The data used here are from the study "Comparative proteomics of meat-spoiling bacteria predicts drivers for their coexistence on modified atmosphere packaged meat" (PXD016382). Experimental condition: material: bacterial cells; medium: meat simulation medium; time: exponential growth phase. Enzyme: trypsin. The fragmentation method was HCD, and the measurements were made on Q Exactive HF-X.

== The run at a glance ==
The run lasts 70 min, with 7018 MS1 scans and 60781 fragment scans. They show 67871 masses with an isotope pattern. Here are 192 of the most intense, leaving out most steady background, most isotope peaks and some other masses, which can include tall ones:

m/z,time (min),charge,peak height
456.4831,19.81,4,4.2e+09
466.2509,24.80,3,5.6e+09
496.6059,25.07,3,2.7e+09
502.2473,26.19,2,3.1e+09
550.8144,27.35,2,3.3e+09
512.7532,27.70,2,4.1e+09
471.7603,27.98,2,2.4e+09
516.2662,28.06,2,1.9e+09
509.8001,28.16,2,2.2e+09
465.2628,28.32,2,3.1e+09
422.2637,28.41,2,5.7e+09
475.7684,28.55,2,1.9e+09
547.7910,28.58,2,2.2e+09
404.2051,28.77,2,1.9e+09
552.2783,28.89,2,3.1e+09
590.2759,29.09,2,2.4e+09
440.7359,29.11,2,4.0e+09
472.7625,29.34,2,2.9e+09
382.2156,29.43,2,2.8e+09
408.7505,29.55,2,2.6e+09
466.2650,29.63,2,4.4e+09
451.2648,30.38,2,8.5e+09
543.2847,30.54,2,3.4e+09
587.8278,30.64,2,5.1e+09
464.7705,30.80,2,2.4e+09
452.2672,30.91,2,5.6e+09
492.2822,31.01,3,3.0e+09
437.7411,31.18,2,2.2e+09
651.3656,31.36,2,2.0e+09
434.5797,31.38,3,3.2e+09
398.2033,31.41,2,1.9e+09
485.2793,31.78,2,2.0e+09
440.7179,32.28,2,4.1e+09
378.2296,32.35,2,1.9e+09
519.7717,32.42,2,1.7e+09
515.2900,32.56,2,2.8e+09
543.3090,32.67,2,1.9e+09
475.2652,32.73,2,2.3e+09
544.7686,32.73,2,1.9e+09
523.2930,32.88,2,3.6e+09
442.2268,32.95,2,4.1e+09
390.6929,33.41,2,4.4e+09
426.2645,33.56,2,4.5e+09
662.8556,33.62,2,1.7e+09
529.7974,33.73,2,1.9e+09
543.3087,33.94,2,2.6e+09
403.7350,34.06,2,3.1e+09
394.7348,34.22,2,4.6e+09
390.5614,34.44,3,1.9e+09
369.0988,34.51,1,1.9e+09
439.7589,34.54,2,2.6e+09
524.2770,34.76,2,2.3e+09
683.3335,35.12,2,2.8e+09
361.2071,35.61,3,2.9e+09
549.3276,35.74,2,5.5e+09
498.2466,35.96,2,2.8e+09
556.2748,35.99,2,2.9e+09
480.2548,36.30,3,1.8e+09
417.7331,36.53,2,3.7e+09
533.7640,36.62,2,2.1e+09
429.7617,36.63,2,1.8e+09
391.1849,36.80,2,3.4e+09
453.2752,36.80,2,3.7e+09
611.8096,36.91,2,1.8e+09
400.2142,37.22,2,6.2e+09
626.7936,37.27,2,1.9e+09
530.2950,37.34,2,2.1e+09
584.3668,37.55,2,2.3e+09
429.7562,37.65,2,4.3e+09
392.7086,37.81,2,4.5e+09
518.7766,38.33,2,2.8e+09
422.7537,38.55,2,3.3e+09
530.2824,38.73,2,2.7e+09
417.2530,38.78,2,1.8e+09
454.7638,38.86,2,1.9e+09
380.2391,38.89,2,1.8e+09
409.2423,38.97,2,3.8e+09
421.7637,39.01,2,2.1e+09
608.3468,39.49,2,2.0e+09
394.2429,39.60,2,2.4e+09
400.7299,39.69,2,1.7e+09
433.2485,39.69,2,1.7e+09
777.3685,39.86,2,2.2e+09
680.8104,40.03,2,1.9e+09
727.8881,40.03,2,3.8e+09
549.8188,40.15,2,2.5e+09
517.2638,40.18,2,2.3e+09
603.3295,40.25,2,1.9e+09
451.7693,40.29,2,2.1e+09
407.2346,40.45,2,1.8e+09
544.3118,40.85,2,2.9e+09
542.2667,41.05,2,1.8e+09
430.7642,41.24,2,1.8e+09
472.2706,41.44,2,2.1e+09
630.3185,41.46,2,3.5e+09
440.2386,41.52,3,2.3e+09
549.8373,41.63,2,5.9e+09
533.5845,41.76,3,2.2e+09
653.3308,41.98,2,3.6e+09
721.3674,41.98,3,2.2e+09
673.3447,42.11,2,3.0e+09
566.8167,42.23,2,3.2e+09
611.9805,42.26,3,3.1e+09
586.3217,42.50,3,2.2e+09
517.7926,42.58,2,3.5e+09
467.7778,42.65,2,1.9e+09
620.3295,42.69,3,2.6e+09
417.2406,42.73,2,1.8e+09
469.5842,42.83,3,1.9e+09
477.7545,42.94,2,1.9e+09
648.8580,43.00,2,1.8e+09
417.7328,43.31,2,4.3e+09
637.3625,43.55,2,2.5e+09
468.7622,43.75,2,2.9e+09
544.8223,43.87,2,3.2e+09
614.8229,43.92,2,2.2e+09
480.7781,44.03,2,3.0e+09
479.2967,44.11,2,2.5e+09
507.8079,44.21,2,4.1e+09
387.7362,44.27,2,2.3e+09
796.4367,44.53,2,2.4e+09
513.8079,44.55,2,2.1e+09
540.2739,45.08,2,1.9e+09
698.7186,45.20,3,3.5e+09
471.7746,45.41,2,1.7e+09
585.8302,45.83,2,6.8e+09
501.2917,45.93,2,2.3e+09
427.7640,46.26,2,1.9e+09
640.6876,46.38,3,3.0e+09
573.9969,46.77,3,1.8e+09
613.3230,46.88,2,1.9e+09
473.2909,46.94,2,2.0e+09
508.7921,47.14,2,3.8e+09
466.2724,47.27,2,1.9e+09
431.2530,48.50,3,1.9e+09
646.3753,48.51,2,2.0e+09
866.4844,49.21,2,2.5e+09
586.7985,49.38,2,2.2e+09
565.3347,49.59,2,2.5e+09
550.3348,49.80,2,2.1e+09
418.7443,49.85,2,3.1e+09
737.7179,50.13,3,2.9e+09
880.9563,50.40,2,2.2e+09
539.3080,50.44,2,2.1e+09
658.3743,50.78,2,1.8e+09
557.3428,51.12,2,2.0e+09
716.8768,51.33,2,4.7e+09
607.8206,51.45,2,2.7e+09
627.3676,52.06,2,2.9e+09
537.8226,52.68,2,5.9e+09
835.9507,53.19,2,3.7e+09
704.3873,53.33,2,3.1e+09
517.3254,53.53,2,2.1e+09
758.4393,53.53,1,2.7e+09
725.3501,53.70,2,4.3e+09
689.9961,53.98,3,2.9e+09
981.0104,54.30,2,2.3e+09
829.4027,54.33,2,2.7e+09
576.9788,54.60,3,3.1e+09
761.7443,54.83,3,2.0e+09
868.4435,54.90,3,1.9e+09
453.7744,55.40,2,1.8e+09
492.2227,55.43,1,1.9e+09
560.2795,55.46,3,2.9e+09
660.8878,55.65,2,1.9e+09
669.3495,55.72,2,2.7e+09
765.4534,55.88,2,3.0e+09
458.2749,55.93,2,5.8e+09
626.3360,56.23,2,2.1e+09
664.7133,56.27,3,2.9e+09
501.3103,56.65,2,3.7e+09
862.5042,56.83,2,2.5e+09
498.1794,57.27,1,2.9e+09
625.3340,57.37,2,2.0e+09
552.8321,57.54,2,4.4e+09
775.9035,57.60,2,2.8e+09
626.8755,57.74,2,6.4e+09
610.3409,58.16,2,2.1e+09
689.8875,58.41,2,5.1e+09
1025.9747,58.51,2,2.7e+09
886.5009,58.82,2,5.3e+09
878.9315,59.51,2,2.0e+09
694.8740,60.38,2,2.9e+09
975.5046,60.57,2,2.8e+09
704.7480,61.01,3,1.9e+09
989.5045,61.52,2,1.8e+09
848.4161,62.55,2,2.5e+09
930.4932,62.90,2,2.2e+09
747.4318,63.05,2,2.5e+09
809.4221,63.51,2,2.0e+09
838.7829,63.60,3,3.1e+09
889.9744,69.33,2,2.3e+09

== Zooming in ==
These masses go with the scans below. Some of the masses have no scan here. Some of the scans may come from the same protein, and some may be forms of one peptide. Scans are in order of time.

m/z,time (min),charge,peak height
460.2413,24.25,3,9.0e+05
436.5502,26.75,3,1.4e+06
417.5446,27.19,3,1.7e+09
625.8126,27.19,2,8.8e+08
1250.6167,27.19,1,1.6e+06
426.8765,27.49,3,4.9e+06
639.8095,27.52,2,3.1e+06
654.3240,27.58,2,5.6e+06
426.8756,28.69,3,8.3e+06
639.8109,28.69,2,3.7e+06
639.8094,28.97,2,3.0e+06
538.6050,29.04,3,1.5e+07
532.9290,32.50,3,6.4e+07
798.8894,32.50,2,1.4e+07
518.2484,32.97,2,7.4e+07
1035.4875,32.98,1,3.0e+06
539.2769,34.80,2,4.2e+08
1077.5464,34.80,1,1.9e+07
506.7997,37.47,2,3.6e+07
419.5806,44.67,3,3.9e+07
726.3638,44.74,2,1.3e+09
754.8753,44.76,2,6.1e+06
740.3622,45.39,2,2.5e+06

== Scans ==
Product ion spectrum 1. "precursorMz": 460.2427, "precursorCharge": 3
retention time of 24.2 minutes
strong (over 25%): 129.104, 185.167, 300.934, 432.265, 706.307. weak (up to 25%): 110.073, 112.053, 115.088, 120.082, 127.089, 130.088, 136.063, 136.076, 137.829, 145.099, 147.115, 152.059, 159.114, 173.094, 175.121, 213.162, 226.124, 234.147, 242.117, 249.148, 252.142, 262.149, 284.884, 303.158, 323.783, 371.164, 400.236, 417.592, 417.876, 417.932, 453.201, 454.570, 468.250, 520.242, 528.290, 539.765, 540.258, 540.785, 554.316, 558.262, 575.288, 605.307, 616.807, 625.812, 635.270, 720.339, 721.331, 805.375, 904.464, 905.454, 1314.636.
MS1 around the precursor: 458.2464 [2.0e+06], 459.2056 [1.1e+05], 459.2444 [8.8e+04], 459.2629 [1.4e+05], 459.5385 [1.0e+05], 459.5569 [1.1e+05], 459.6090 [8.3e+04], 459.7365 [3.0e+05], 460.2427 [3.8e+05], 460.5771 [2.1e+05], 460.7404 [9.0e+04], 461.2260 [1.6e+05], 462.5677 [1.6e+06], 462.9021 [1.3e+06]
Possible sequences:
1) KTASSAIDHAYSK (99%)
Protein: Small ribosomal subunit protein bS20 (rpsT, A0AB35G214)
Peak assignments:
129.10,y1-H2O
454.57,p-NH3+++
625.81,y12++
110.07,Imm-H
147.12,y1
539.77,y10++
575.29,y11++
720.34,y6
234.15,y2
130.09,y1-NH3
605.31,y5
468.25,y4
616.81,b12++
303.16,y5++
136.08,Imm-Y
904.46,y8

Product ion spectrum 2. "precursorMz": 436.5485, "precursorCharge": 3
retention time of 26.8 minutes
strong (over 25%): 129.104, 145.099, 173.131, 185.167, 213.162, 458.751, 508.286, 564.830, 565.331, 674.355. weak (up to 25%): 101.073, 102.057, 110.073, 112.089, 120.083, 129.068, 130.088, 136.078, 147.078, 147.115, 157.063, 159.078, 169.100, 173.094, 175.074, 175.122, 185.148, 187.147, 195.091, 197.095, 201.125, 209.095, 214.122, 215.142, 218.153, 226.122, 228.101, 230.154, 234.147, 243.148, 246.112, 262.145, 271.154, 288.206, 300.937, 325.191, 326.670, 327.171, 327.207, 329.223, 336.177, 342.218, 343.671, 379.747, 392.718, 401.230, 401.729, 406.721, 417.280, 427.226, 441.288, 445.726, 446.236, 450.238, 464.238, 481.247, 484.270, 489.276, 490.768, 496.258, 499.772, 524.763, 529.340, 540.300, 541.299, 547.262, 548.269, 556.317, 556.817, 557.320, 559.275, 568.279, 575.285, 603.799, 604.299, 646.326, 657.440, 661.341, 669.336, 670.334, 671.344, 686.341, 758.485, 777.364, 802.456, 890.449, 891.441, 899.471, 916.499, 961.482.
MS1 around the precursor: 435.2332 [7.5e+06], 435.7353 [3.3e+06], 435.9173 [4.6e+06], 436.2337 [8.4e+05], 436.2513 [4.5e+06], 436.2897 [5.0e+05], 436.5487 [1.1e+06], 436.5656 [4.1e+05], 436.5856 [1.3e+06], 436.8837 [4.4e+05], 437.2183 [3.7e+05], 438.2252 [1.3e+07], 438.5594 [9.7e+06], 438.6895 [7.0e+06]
Possible sequences:
1) TASSAIDH(cam)AYSK (70%)
2) TASSAID(cam)HAYSK (5%)
Localization is not certain.
Protein: Small ribosomal subunit protein bS20 (rpsT, A0AB35G214), if the peptide is right
Peak assignments (top candidate):
129.10,y1-H2O
145.10,a2
147.12,y1
568.28,y10++
173.09,b2
130.09,y1-NH3
524.76,y9++
481.25,y8++
450.24,y4-H2O
777.36,y6
234.15,y2
890.45,y7
445.73,y7++
961.48,y8
110.07,Imm-H
136.08,Imm-Y
603.80,y11++
559.28,y10-H2O++

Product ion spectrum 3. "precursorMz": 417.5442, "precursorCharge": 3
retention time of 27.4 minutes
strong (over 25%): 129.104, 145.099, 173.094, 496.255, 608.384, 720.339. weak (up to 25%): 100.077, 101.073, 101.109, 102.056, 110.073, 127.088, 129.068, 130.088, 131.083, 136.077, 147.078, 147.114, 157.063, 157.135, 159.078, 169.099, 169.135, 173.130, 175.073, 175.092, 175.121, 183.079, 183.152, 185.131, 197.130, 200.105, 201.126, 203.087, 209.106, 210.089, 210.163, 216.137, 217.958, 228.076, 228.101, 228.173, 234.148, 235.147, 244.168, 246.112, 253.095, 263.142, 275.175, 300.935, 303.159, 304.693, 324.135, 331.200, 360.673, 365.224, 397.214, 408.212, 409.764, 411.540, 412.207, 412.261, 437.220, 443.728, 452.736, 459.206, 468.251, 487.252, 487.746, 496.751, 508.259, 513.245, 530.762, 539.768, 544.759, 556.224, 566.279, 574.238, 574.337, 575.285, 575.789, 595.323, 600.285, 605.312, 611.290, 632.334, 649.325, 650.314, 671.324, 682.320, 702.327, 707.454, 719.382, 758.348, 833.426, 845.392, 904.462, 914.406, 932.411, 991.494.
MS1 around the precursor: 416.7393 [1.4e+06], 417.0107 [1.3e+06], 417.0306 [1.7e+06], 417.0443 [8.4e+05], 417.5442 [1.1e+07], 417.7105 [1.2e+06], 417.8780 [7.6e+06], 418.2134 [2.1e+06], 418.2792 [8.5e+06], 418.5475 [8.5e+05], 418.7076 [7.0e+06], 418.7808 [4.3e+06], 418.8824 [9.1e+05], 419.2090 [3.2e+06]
Against scan 1, the neutral mass is about 128.10 Da lighter. Shared peaks include that scan's y2, y4, y5, y5++, y6, y8, y10++ and y11++.
Possible sequences:
1) TASSAIDHAYSK (99%)
Protein: Small ribosomal subunit protein bS20 (rpsT, A0AB35G214)
Peak assignments:
145.10,a2
129.10,y1-H2O
496.26,y9++
173.09,b2
720.34,y6
539.77,y10++
228.10,int ASS-H2O
136.08,Imm-Y
452.74,y8++
833.43,y7
147.08,int SS-CO
605.31,y5
234.15,y2
468.25,y4
157.14,int AI-CO
904.46,y8
147.11,y1
175.07,int SS
246.11,int ASS
157.06,int SS-H2O
130.09,y1-NH3
397.21,y3
131.08,int AS-CO
159.08,int AS
110.07,Imm-H
324.14,int DHA
360.67,y6++
437.22,int AIDH
530.76,y10-H2O++
991.49,y9
185.13,int AI
216.14,y2-H2O
566.28,y11-H2O++
303.16,y5++
702.33,y6-H2O
101.11,Imm-K
253.10,int DH
575.79,y11++ isotope
443.73,y8-H2O++
209.11,int HA
575.29,y11++
408.21,y7-H2O++
459.21,int HAYS
411.54,p-H2O+++

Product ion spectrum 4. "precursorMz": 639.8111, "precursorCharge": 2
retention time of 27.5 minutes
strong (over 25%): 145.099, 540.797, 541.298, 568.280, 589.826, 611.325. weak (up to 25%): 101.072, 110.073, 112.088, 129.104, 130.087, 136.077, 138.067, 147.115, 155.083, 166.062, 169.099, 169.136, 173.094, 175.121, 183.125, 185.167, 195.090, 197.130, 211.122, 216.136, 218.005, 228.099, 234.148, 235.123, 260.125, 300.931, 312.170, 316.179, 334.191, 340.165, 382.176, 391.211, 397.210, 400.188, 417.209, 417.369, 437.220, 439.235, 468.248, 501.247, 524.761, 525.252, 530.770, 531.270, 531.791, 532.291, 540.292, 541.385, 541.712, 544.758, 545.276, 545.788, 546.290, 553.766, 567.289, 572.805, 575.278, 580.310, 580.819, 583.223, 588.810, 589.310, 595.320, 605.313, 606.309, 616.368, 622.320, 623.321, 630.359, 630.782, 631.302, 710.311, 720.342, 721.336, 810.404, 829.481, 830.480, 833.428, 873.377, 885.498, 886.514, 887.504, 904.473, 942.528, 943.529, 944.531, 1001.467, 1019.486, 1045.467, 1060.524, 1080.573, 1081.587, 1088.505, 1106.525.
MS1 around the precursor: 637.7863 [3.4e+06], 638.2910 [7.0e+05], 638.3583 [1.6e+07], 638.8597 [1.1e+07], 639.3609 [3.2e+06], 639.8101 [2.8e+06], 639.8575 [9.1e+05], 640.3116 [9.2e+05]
Compared with scan 3, the neutral mass is about 28.00 Da heavier. Shared peaks include scan 3's y1, y2, y3, y4, y5, y6, y7 and y8. Moved by the same mass, divided by the ion's charge: scan 3's y9 to 1019.49, y10++ to 553.77.
Possible sequences:
1) TASS(fo)AIDHAYSK (90%)
Protein: Small ribosomal subunit protein bS20 (rpsT, A0AB35G214)
Peak assignments:
145.10,a2
110.07,Imm-H
173.09,b2
1106.53,y10
553.77,y10++
605.31,y5
720.34,y6
129.10,y1-H2O
147.12,y1
234.15,y2
833.43,y7
904.47,y8
1019.49,y9
397.21,y3
468.25,y4
260.13,b3
130.09,y1-NH3
544.76,y10-H2O++
1001.47,y9-H2O
631.30,p-NH3++
136.08,Imm-Y
1088.51,y10-H2O
501.25,y9-H2O++
437.22,int AIDH
216.14,y2-H2O
155.08,b2-H2O
1045.47,b10
417.21,y7++

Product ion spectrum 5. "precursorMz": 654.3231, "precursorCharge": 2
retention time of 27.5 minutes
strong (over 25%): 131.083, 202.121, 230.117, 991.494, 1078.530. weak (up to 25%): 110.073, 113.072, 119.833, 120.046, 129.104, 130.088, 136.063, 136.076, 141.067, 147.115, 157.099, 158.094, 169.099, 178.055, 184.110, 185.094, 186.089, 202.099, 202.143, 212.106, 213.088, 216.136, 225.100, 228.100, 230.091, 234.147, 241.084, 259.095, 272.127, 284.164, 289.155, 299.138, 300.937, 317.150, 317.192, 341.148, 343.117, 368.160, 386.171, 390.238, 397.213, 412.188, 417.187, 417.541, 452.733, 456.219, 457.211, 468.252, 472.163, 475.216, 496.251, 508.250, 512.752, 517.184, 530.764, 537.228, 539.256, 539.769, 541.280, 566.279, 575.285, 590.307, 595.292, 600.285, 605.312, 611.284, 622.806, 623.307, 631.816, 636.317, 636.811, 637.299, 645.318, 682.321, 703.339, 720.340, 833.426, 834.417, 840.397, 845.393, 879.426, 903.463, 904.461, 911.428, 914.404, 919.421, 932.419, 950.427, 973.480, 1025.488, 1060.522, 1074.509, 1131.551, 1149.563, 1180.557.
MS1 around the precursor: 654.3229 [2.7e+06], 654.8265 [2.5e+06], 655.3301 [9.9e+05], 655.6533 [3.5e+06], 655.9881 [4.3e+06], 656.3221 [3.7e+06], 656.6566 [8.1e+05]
Compared with scan 3, the neutral mass is about 57.02 Da heavier. The peaks in common include scan 3's y6, y7, y8, y8++, y9, y9++, y10++ and y11++. Moved by the same mass: that scan's b2 to 230.12.
Possible sequences:
1) (cam)-TASSAIDHAYSK (55%)
Protein: Small ribosomal subunit protein bS20 (rpsT, A0AB35G214), if the peptide is right
Peak assignments:
202.12,a2
1078.53,y10
230.12,b2
131.08,a1
991.49,y9
833.43,y7
605.31,y5
720.34,y6
129.10,y1-H2O
904.46,y8
645.32,p-H2O++
317.15,b3
1149.56,y11
234.15,y2
147.12,y1
457.21,b5-H2O
386.17,b4-H2O
212.11,b2-H2O
468.25,y4
1060.52,y10-H2O
539.77,y10++
397.21,y3
575.29,y11++
911.43,b9
130.09,y1-NH3
840.40,b8
496.25,y9++
110.07,Imm-H
299.14,b3-H2O
1074.51,b10
475.22,b5
136.08,Imm-Y
530.76,y10-H2O++
452.73,y8++
566.28,y11-H2O++
1131.55,y11-H2O
456.22,b9++
216.14,y2-H2O
973.48,y9-H2O
289.16,a3
703.34,b7

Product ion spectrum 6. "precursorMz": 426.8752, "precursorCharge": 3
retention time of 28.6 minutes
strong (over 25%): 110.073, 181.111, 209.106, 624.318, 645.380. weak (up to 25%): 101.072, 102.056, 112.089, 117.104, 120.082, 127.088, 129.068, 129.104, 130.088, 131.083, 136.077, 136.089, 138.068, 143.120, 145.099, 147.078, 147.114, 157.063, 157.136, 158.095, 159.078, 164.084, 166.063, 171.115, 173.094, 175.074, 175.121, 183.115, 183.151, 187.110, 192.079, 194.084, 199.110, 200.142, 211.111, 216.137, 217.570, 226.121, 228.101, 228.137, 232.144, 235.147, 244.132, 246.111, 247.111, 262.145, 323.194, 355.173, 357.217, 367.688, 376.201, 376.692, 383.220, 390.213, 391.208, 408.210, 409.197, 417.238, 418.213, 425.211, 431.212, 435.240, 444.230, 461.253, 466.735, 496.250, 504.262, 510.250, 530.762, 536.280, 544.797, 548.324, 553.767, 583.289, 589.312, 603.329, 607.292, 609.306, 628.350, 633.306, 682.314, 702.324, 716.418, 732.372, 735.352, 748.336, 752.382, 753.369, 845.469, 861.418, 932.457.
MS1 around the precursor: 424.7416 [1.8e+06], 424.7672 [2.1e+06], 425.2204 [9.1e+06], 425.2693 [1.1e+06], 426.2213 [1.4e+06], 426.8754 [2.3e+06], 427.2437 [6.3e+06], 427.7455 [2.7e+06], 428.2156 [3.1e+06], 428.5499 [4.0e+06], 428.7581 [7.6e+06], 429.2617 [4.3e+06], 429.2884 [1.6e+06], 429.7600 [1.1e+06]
Same neutral mass as scan 4, in a different charge state. A modification may sit on another residue here, which would move the fragments between the two sites. The peaks in common include that scan's b2, y1 and y10++.
Possible sequences:
1) TASSAIDHAYS(fo)K (75%)
Protein: Small ribosomal subunit protein bS20 (rpsT, A0AB35G214), if the peptide is right
Peak assignments:
110.07,Imm-H
145.10,a2
173.09,b2
748.34,y6
129.10,y1-H2O
136.08,Imm-Y
244.13,y2-H2O
553.77,y10++
510.25,y9++
633.31,y5
932.46,y8
496.25,y4
861.42,y7
466.74,y8++
147.11,y1
262.15,y2
425.21,y3
130.09,y1-NH3
431.21,y7++

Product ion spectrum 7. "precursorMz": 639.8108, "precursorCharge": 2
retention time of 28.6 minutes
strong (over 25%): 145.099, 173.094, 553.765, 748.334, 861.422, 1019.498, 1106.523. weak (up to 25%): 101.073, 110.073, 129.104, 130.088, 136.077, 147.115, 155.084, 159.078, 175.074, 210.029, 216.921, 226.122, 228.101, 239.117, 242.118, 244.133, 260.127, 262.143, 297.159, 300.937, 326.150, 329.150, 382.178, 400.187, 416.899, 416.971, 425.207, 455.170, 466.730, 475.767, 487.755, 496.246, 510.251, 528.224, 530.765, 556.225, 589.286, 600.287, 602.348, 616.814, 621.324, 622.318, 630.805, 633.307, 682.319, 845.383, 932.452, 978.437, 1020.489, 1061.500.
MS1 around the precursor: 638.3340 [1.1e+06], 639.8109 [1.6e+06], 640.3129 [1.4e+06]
The same precursor as scan 4. A modification may sit on another residue here, which would move the fragments between the two sites. Recurring here: scan 4's b2, b3, y1, y9, y10 and y10++.
Possible sequences:
1) TASSAIDHAYS(fo)K (90%)
Protein: Small ribosomal subunit protein bS20 (rpsT, A0AB35G214)
Peak assignments:
145.10,a2
173.09,b2
1106.52,y10
553.77,y10++
1019.50,y9
861.42,y7
748.33,y6
633.31,y5
932.45,y8
129.10,y1-H2O
630.81,p-H2O++
589.29,y11++
510.25,y9++
136.08,Imm-Y
147.12,y1
425.21,y3
329.15,b4-H2O
496.25,y4
242.12,b3-H2O
260.13,b3
244.13,y2-H2O
400.19,b5-H2O
110.07,Imm-H
466.73,y8++
130.09,y1-NH3
175.07,int SS
159.08,int AS
262.14,y2
155.08,b2-H2O

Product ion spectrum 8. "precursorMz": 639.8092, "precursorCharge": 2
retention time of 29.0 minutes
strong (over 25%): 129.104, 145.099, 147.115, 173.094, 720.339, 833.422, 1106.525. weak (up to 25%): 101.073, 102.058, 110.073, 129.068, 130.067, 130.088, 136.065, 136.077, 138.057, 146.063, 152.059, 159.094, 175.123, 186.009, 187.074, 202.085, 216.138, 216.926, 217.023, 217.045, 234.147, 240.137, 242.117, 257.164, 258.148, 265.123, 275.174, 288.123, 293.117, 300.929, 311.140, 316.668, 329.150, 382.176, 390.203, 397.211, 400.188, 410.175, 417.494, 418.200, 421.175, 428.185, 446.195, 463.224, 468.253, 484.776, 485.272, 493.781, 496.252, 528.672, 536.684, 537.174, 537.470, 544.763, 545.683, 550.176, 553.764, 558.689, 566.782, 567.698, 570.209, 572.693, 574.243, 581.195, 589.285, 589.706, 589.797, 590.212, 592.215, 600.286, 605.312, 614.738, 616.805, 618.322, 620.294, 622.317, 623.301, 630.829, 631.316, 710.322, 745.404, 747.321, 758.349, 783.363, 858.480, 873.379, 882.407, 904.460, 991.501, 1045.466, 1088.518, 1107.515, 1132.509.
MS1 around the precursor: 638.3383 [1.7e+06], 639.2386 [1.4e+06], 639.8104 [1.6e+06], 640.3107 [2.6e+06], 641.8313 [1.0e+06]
Same precursor as scan 7 and at about the same time. A modification may sit on another residue here, which would move the fragments between the two sites. Recurring here: that scan's b2, y1, y10, y10++ and y11++.
Possible sequences:
1) TAS(fo)SAIDHAYSK (90%)
Protein: Small ribosomal subunit protein bS20 (rpsT, A0AB35G214)
Peak assignments:
145.10,a2
173.09,b2
1106.53,y10
147.12,y1
129.10,y1-H2O
720.34,y6
833.42,y7
234.15,y2
605.31,y5
1088.52,y10-H2O
991.50,y9
544.76,y10-H2O++
288.12,b3
904.46,y8
468.25,y4
130.09,y1-NH3
589.29,y11++
136.08,Imm-Y
553.76,y10++
397.21,y3
428.19,b5-H2O
446.20,b5
110.07,Imm-H
1045.47,b10
496.25,y9++
187.07,int AS(fo)
216.14,y2-H2O
882.41,b9
1132.51,b11
418.20,a5

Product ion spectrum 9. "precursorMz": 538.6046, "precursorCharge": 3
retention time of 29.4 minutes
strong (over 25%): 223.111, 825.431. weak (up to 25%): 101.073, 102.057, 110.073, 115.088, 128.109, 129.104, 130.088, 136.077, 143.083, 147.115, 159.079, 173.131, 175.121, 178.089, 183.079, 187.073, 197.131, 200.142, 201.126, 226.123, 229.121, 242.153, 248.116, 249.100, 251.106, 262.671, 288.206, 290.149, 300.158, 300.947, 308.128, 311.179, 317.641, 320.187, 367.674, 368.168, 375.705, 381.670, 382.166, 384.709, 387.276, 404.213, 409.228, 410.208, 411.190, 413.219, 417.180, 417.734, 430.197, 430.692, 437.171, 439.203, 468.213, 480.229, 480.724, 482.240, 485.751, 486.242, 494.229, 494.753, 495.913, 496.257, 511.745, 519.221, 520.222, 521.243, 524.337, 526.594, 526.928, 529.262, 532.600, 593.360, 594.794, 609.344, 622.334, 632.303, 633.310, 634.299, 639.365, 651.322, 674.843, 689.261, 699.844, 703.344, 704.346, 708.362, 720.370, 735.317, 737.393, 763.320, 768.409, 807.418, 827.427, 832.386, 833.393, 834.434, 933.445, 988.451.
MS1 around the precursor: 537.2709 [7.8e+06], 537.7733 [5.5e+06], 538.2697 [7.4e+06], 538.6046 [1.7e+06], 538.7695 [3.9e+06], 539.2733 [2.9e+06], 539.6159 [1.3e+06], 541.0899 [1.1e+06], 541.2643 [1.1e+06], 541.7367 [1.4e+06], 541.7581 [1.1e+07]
Possible sequences:
1) QHDRNEPQLSAYR (99%)
Protein: Small ribosomal subunit protein bS20 (rpsT, A0AB35G214)
Peak assignments:
532.60,p-H2O+++
175.12,y1
496.26,y4
136.08,Imm-Y
609.34,y5
382.17,b6-NH3++
674.84,y11++
763.32,b6-NH3
417.73,y7++
430.69,b7-NH3++
409.23,y3
520.22,b4-NH3
381.67,b6-H2O++
317.64,b5-NH3++
494.23,b8-H2O++
249.10,b2-NH3
102.06,Imm-E
430.20,b7-H2O++
439.20,b7++
110.07,Imm-H
737.39,y6
988.45,b8-NH3
720.37,y6-NH3
495.91,y12+++
248.12,b2-H2O
101.07,a1

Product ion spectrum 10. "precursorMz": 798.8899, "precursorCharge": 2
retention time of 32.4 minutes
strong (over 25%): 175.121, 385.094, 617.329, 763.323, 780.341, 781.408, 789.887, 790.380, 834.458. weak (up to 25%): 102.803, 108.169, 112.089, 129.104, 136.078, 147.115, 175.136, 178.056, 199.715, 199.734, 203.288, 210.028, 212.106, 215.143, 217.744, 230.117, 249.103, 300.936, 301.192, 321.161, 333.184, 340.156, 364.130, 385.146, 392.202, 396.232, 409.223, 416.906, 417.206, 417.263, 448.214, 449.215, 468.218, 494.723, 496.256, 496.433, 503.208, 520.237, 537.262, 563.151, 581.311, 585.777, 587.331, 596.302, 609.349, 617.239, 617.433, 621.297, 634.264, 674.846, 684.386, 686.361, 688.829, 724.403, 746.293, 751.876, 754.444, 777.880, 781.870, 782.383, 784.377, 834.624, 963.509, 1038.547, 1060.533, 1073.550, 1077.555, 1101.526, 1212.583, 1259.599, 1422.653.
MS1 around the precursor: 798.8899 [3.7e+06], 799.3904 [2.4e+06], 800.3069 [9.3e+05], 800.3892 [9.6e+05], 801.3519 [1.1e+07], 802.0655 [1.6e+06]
Compared with scan 9, the neutral mass is about 17.03 Da lighter. The peaks in common include that scan's y1, y3, y4, y5 and y11++.
Possible sequences:
1) (pyro)-QHDRNEPQLSAYR (99%)
Protein: Small ribosomal subunit protein bS20 (rpsT, A0AB35G214)
Peak assignments:
617.33,y10++
834.46,y7
790.38,p-NH3++
175.12,y1
763.32,b6
789.89,p-H2O++
1422.65,b12
321.16,y2-NH3
1259.60,b11
494.72,b8++
1077.56,y9
496.26,y4
409.22,y3
112.09,Imm-R-NH3
136.08,Imm-Y
621.30,b11-H2O++
963.51,y8
520.24,b4
364.13,b3
746.29,b6-NH3
249.10,b2
674.85,y11++
1101.53,b9
609.35,y5
392.20,y3-NH3
1060.53,y9-NH3
585.78,b10-H2O++
503.21,b4-NH3
617.24,b5-NH3

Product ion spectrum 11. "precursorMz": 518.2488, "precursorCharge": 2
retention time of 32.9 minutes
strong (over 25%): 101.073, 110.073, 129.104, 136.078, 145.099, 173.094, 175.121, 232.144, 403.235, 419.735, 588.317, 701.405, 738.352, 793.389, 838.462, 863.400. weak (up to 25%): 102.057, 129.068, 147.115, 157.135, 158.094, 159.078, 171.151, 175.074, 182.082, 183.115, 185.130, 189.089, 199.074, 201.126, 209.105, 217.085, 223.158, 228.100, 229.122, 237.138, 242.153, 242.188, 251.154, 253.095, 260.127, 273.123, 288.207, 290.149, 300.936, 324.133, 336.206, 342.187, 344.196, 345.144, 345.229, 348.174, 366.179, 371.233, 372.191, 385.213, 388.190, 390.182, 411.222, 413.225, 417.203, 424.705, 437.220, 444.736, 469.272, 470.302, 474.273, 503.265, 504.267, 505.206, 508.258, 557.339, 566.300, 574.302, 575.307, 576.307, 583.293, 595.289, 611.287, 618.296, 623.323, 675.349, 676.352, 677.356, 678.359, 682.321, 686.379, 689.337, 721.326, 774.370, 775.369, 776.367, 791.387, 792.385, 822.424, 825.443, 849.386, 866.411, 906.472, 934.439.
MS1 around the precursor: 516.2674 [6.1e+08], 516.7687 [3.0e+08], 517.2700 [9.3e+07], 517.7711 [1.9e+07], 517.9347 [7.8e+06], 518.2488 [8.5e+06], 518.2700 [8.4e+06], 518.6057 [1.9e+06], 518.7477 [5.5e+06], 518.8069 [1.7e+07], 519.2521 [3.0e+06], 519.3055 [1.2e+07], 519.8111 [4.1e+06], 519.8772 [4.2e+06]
Compared with scan 3, this peptide measures about 215.13 Da lighter. Recurring here: that scan's b2. Moved by the same mass: that scan's y3 to 182.08 (y1 here), y5 to 390.18 (y3 here), y6 to 505.21 (y4 here), y7 to 618.30 (y5 here), y8 to 689.34 (y6 here).
Possible sequences:
1) TASSAIDHAY (98%)
Protein: Small ribosomal subunit protein bS20 (rpsT, A0AB35G214)
Peak assignments:
145.10,a2
173.09,b2
110.07,Imm-H
863.40,y8
136.08,Imm-Y
390.18,y3
776.37,y7
689.34,y6
618.30,y5
437.22,int AIDH
505.21,y4
260.13,b3
934.44,y9
324.13,int DHA
366.18,int IDH
182.08,y1

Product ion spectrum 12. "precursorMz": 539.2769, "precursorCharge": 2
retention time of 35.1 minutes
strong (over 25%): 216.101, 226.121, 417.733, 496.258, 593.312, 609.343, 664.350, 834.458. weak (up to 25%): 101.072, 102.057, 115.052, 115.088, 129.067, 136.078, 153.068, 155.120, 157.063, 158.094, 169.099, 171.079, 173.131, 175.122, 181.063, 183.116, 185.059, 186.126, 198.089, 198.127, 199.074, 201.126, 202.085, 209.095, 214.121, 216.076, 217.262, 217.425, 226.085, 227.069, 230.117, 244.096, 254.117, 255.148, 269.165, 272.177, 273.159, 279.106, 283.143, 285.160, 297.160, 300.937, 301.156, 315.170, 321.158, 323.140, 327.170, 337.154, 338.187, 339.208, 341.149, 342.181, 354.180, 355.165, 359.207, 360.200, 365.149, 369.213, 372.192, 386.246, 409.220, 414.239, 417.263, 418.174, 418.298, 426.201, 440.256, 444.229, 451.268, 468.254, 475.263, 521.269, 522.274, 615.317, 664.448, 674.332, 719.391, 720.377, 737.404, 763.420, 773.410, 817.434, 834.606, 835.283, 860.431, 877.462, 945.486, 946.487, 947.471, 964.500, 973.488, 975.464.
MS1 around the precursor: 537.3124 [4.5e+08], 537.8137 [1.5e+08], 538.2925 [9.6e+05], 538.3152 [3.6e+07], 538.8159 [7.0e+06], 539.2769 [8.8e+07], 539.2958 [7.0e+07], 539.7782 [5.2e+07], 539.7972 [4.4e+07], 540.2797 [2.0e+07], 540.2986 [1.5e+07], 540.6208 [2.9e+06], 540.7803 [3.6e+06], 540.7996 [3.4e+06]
Relative to scan 9, this peptide measures about 536.25 Da lighter. Recurring here: that scan's y1, y3, y4, y5, y6 and y7++.
Possible sequences:
1) NEPQLSAYR (99%)
Protein: Small ribosomal subunit protein bS20 (rpsT, A0AB35G214)
Peak assignments:
834.46,y7
417.73,y7++
609.34,y5
216.10,a2
496.26,y4
226.12,int PQ
737.40,y6
409.22,y3
244.10,b2
226.09,b2-H2O
102.06,Imm-E
175.12,y1
339.21,int PQL
198.13,int PQ-CO
720.38,y6-NH3
337.15,int EPQ-H2O
338.19,y2
360.20,y6-H2O++
817.43,y7-NH3
341.15,b3
355.17,int EPQ
136.08,Imm-Y
158.09,y1-NH3
101.07,Imm-Q
468.25,int EPQL
321.16,y2-NH3
719.39,y6-H2O
227.07,b2-NH3
945.49,y8-H2O
323.14,b3-H2O
Likely also present: LSNVAAYSPR, charge 2, m/z 539.30; its peaks: b2 201.13, y2 272.18, b3 315.17, y3 359.21, b4 414.24, y4 522.27, y5 593.31, y6 664.35, y7 763.42, y8 877.46, y9 964.50

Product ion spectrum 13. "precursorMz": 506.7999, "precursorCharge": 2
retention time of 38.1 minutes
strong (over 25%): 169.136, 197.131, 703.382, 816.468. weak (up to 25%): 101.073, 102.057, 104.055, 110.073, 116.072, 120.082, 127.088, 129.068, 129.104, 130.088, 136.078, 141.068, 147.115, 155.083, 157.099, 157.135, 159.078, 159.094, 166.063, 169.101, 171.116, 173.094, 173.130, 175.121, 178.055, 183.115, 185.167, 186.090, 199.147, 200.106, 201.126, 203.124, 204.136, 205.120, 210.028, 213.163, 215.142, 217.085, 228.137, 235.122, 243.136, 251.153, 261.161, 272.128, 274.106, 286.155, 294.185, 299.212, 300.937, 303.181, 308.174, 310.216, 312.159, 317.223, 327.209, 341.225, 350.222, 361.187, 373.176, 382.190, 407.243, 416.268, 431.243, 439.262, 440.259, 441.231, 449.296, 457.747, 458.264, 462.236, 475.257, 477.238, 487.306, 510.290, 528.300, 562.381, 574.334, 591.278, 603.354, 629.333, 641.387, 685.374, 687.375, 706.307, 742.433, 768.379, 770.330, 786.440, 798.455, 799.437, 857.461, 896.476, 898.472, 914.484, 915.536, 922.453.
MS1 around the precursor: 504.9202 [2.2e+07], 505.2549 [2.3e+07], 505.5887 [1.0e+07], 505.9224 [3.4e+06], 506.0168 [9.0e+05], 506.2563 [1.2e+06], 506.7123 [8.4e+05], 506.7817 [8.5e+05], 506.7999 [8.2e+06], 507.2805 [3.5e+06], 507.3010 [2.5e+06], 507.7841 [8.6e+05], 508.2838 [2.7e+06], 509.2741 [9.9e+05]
Possible sequences:
1) PVIESAIQR (99%)
Protein: Small ribosomal subunit protein bS20 (rpsT, A0AB35G214)
Peak assignments:
816.47,y7
169.14,a2
197.13,b2
703.38,y6
574.33,y5
915.54,y8
175.12,y1
310.22,b3
185.17,int VI-CO
487.31,y4
439.26,b4
213.16,int VI
215.14,int IE-CO
685.37,y6-H2O
416.27,y3
243.14,int IE
286.16,y2-NH3
101.07,Imm-Q
102.06,Imm-E
217.09,int ES
303.18,y2
798.46,y7-H2O
799.44,y7-NH3
159.08,int SA
141.07,int SA-H2O
Likely also present: VGDTLPHFK, charge 2, m/z 507.28; its peaks: y1 147.12, b2 157.10, b3 272.13, y2 294.19, b4 373.18, y3 431.24, y4 528.30, y5 641.39, y6 742.43, y7 857.46, y8 914.48

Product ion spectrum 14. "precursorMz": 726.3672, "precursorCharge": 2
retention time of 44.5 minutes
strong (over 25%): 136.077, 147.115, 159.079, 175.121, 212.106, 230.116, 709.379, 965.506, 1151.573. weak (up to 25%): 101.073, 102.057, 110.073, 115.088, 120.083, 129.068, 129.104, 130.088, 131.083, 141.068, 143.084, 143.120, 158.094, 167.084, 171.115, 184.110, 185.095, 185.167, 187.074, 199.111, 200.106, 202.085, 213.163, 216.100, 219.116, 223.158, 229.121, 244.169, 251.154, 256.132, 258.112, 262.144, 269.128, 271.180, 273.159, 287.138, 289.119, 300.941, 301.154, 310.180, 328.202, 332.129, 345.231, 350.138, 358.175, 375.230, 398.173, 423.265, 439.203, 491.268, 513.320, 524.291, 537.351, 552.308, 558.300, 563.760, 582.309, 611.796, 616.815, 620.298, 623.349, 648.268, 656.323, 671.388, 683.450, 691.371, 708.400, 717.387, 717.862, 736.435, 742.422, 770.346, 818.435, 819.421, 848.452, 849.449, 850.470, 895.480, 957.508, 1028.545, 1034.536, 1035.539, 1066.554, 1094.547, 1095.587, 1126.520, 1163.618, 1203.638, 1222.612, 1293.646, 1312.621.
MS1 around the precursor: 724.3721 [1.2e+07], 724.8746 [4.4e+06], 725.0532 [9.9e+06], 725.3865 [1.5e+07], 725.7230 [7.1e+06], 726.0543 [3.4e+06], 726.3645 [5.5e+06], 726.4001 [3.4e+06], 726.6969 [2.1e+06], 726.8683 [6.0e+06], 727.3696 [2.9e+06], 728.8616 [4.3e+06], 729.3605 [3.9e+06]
Possible sequences:
1) ASAAGEDNLAELYK (99%)
Protein: Small ribosomal subunit protein bS20 (rpsT, A0AB35G214)
Peak assignments:
212.11,b3-H2O
1151.57,y10
230.12,b3
965.51,y8
159.08,b2
147.12,y1
136.08,Imm-Y
310.18,y2
623.35,y5
1222.61,y11
850.47,y7
552.31,y4
423.27,y3
129.10,y1-H2O
301.15,b4
273.16,a4
1094.55,y9
131.08,a2
141.07,b2-H2O
736.44,y6
258.11,int AGE
143.08,int AA
115.09,int AA-CO
187.07,int GE
130.09,y1-NH3
129.07,int AG
102.06,Imm-E
1293.65,y12
200.11,int AAG
101.07,int AG-CO
287.14,int SAAG
358.18,b5

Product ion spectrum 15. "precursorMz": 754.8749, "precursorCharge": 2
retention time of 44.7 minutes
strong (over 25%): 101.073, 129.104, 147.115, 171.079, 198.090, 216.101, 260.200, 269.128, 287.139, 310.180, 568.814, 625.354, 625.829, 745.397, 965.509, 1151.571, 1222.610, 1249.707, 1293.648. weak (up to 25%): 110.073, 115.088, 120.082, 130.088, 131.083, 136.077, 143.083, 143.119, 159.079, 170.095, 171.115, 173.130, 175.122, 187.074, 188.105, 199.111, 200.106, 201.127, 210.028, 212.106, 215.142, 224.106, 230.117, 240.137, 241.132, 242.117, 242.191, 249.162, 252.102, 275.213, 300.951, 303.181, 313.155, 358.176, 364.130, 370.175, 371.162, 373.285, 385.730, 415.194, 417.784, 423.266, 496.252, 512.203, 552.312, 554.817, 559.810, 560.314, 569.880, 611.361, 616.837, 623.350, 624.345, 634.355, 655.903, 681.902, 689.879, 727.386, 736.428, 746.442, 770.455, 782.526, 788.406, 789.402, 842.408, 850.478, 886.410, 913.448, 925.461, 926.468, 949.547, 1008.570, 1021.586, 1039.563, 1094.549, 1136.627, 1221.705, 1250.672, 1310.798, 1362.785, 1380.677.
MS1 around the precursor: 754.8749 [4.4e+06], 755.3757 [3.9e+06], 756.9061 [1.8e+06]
Against scan 14, the neutral mass is about 57.02 Da heavier. Recurring here: that scan's y5, y6, y7, y8, y9, y10, y11 and y12. Shifted by that mass: scan 14's b2 to 216.10, b3 to 287.14, b4 to 358.18, b5 to 415.19.
Possible sequences:
1) (cam)-ASAAGEDNLAELYK (90%)
Protein: Small ribosomal subunit protein bS20 (rpsT, A0AB35G214)
Peak assignments:
101.07,a1
1151.57,y10
269.13,b3-H2O
1222.61,y11
216.10,b2
198.09,b2-H2O
129.10,y1-H2O
1293.65,y12
147.12,y1
287.14,b3
965.51,y8
310.18,y2
623.35,y5
188.11,a2
552.31,y4
130.09,y1-NH3
423.27,y3
358.18,b4
850.48,y7
1094.55,y9
212.11,int SAA-H2O
1380.68,y13
736.43,y6
143.08,int AA
159.08,int SA
136.08,Imm-Y
187.07,int GE
230.12,int SAA
115.09,int AA-CO
415.19,b5
131.08,int SA-CO
200.11,int AAG

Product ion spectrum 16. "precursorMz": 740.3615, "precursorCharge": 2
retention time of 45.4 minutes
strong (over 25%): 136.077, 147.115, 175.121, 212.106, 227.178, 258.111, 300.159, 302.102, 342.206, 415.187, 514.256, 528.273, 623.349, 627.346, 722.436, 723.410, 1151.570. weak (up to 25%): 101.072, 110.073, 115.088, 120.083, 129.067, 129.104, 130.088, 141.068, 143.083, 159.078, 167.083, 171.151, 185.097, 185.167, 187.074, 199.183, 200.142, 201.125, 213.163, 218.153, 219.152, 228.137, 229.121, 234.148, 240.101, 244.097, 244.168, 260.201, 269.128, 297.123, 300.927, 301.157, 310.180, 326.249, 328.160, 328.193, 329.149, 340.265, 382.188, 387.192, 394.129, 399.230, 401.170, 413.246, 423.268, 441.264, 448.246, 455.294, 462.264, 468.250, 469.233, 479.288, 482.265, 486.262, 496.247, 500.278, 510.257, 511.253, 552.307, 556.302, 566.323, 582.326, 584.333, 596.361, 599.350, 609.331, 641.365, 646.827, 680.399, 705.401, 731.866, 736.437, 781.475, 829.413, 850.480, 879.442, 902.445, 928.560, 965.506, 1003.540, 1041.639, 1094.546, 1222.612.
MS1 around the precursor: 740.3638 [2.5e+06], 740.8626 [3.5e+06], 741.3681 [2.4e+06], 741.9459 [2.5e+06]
Possible sequences:
1) AS(fo)AAGEDNLAELYK (45%)
2) (fo)-ASAAGEDNLAELYK (40%)
Localization is not certain.
Protein: Small ribosomal subunit protein bS20 (rpsT, A0AB35G214)
Peak assignments (top candidate):
1151.57,y10
258.11,b3
147.12,y1
302.10,int GED
623.35,y5
136.08,Imm-Y
310.18,y2
965.51,y8
129.10,y1-H2O
187.07,b2
552.31,y4
423.27,y3
301.16,a4
1094.55,y9
850.48,y7
1222.61,y11
130.09,y1-NH3
329.15,b4
159.08,a2
736.44,y6
240.10,b3-H2O

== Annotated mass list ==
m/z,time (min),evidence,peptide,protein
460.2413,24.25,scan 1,KTASSAIDHAYSK,rpsT
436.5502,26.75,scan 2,TASSAIDH(cam)AYSK (uncertain),"rpsT, if the peptide is right"
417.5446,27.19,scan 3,TASSAIDHAYSK,rpsT
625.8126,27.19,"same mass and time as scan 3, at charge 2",TASSAIDHAYSK,rpsT
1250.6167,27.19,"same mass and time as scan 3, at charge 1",TASSAIDHAYSK,rpsT
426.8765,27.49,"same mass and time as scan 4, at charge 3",TASS(fo)AIDHAYSK,rpsT
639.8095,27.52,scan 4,TASS(fo)AIDHAYSK,rpsT
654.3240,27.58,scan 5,(cam)-TASSAIDHAYSK (uncertain),"rpsT, if the peptide is right"
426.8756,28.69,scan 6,TASSAIDHAYS(fo)K (uncertain),"rpsT, if the peptide is right"
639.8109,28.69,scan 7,TASSAIDHAYS(fo)K,rpsT
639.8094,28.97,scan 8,TAS(fo)SAIDHAYSK,rpsT
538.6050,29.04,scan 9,QHDRNEPQLSAYR,rpsT
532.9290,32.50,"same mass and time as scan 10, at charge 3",(pyro)-QHDRNEPQLSAYR,rpsT
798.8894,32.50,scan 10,(pyro)-QHDRNEPQLSAYR,rpsT
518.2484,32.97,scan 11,TASSAIDHAY,rpsT
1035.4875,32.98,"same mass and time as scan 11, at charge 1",TASSAIDHAY,rpsT
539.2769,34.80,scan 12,NEPQLSAYR,rpsT
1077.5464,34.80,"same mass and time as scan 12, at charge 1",NEPQLSAYR,rpsT
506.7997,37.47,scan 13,PVIESAIQR,rpsT
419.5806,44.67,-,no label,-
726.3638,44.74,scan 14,ASAAGEDNLAELYK,rpsT
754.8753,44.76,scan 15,(cam)-ASAAGEDNLAELYK,rpsT
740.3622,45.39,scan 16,AS(fo)AAGEDNLAELYK (site uncertain),rpsT

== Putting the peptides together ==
- Scans 1, 3, 4, 7, 8, 9, 10, 11, 12, 13, 14, 15 and 16: 7 peptides of Small ribosomal subunit protein bS20 (rpsT, A0AB35G214). These scans cover residues 2-10, 17-29 and 38-63 of its 83 residues. Scans 2, 5 and 6 may belong here too.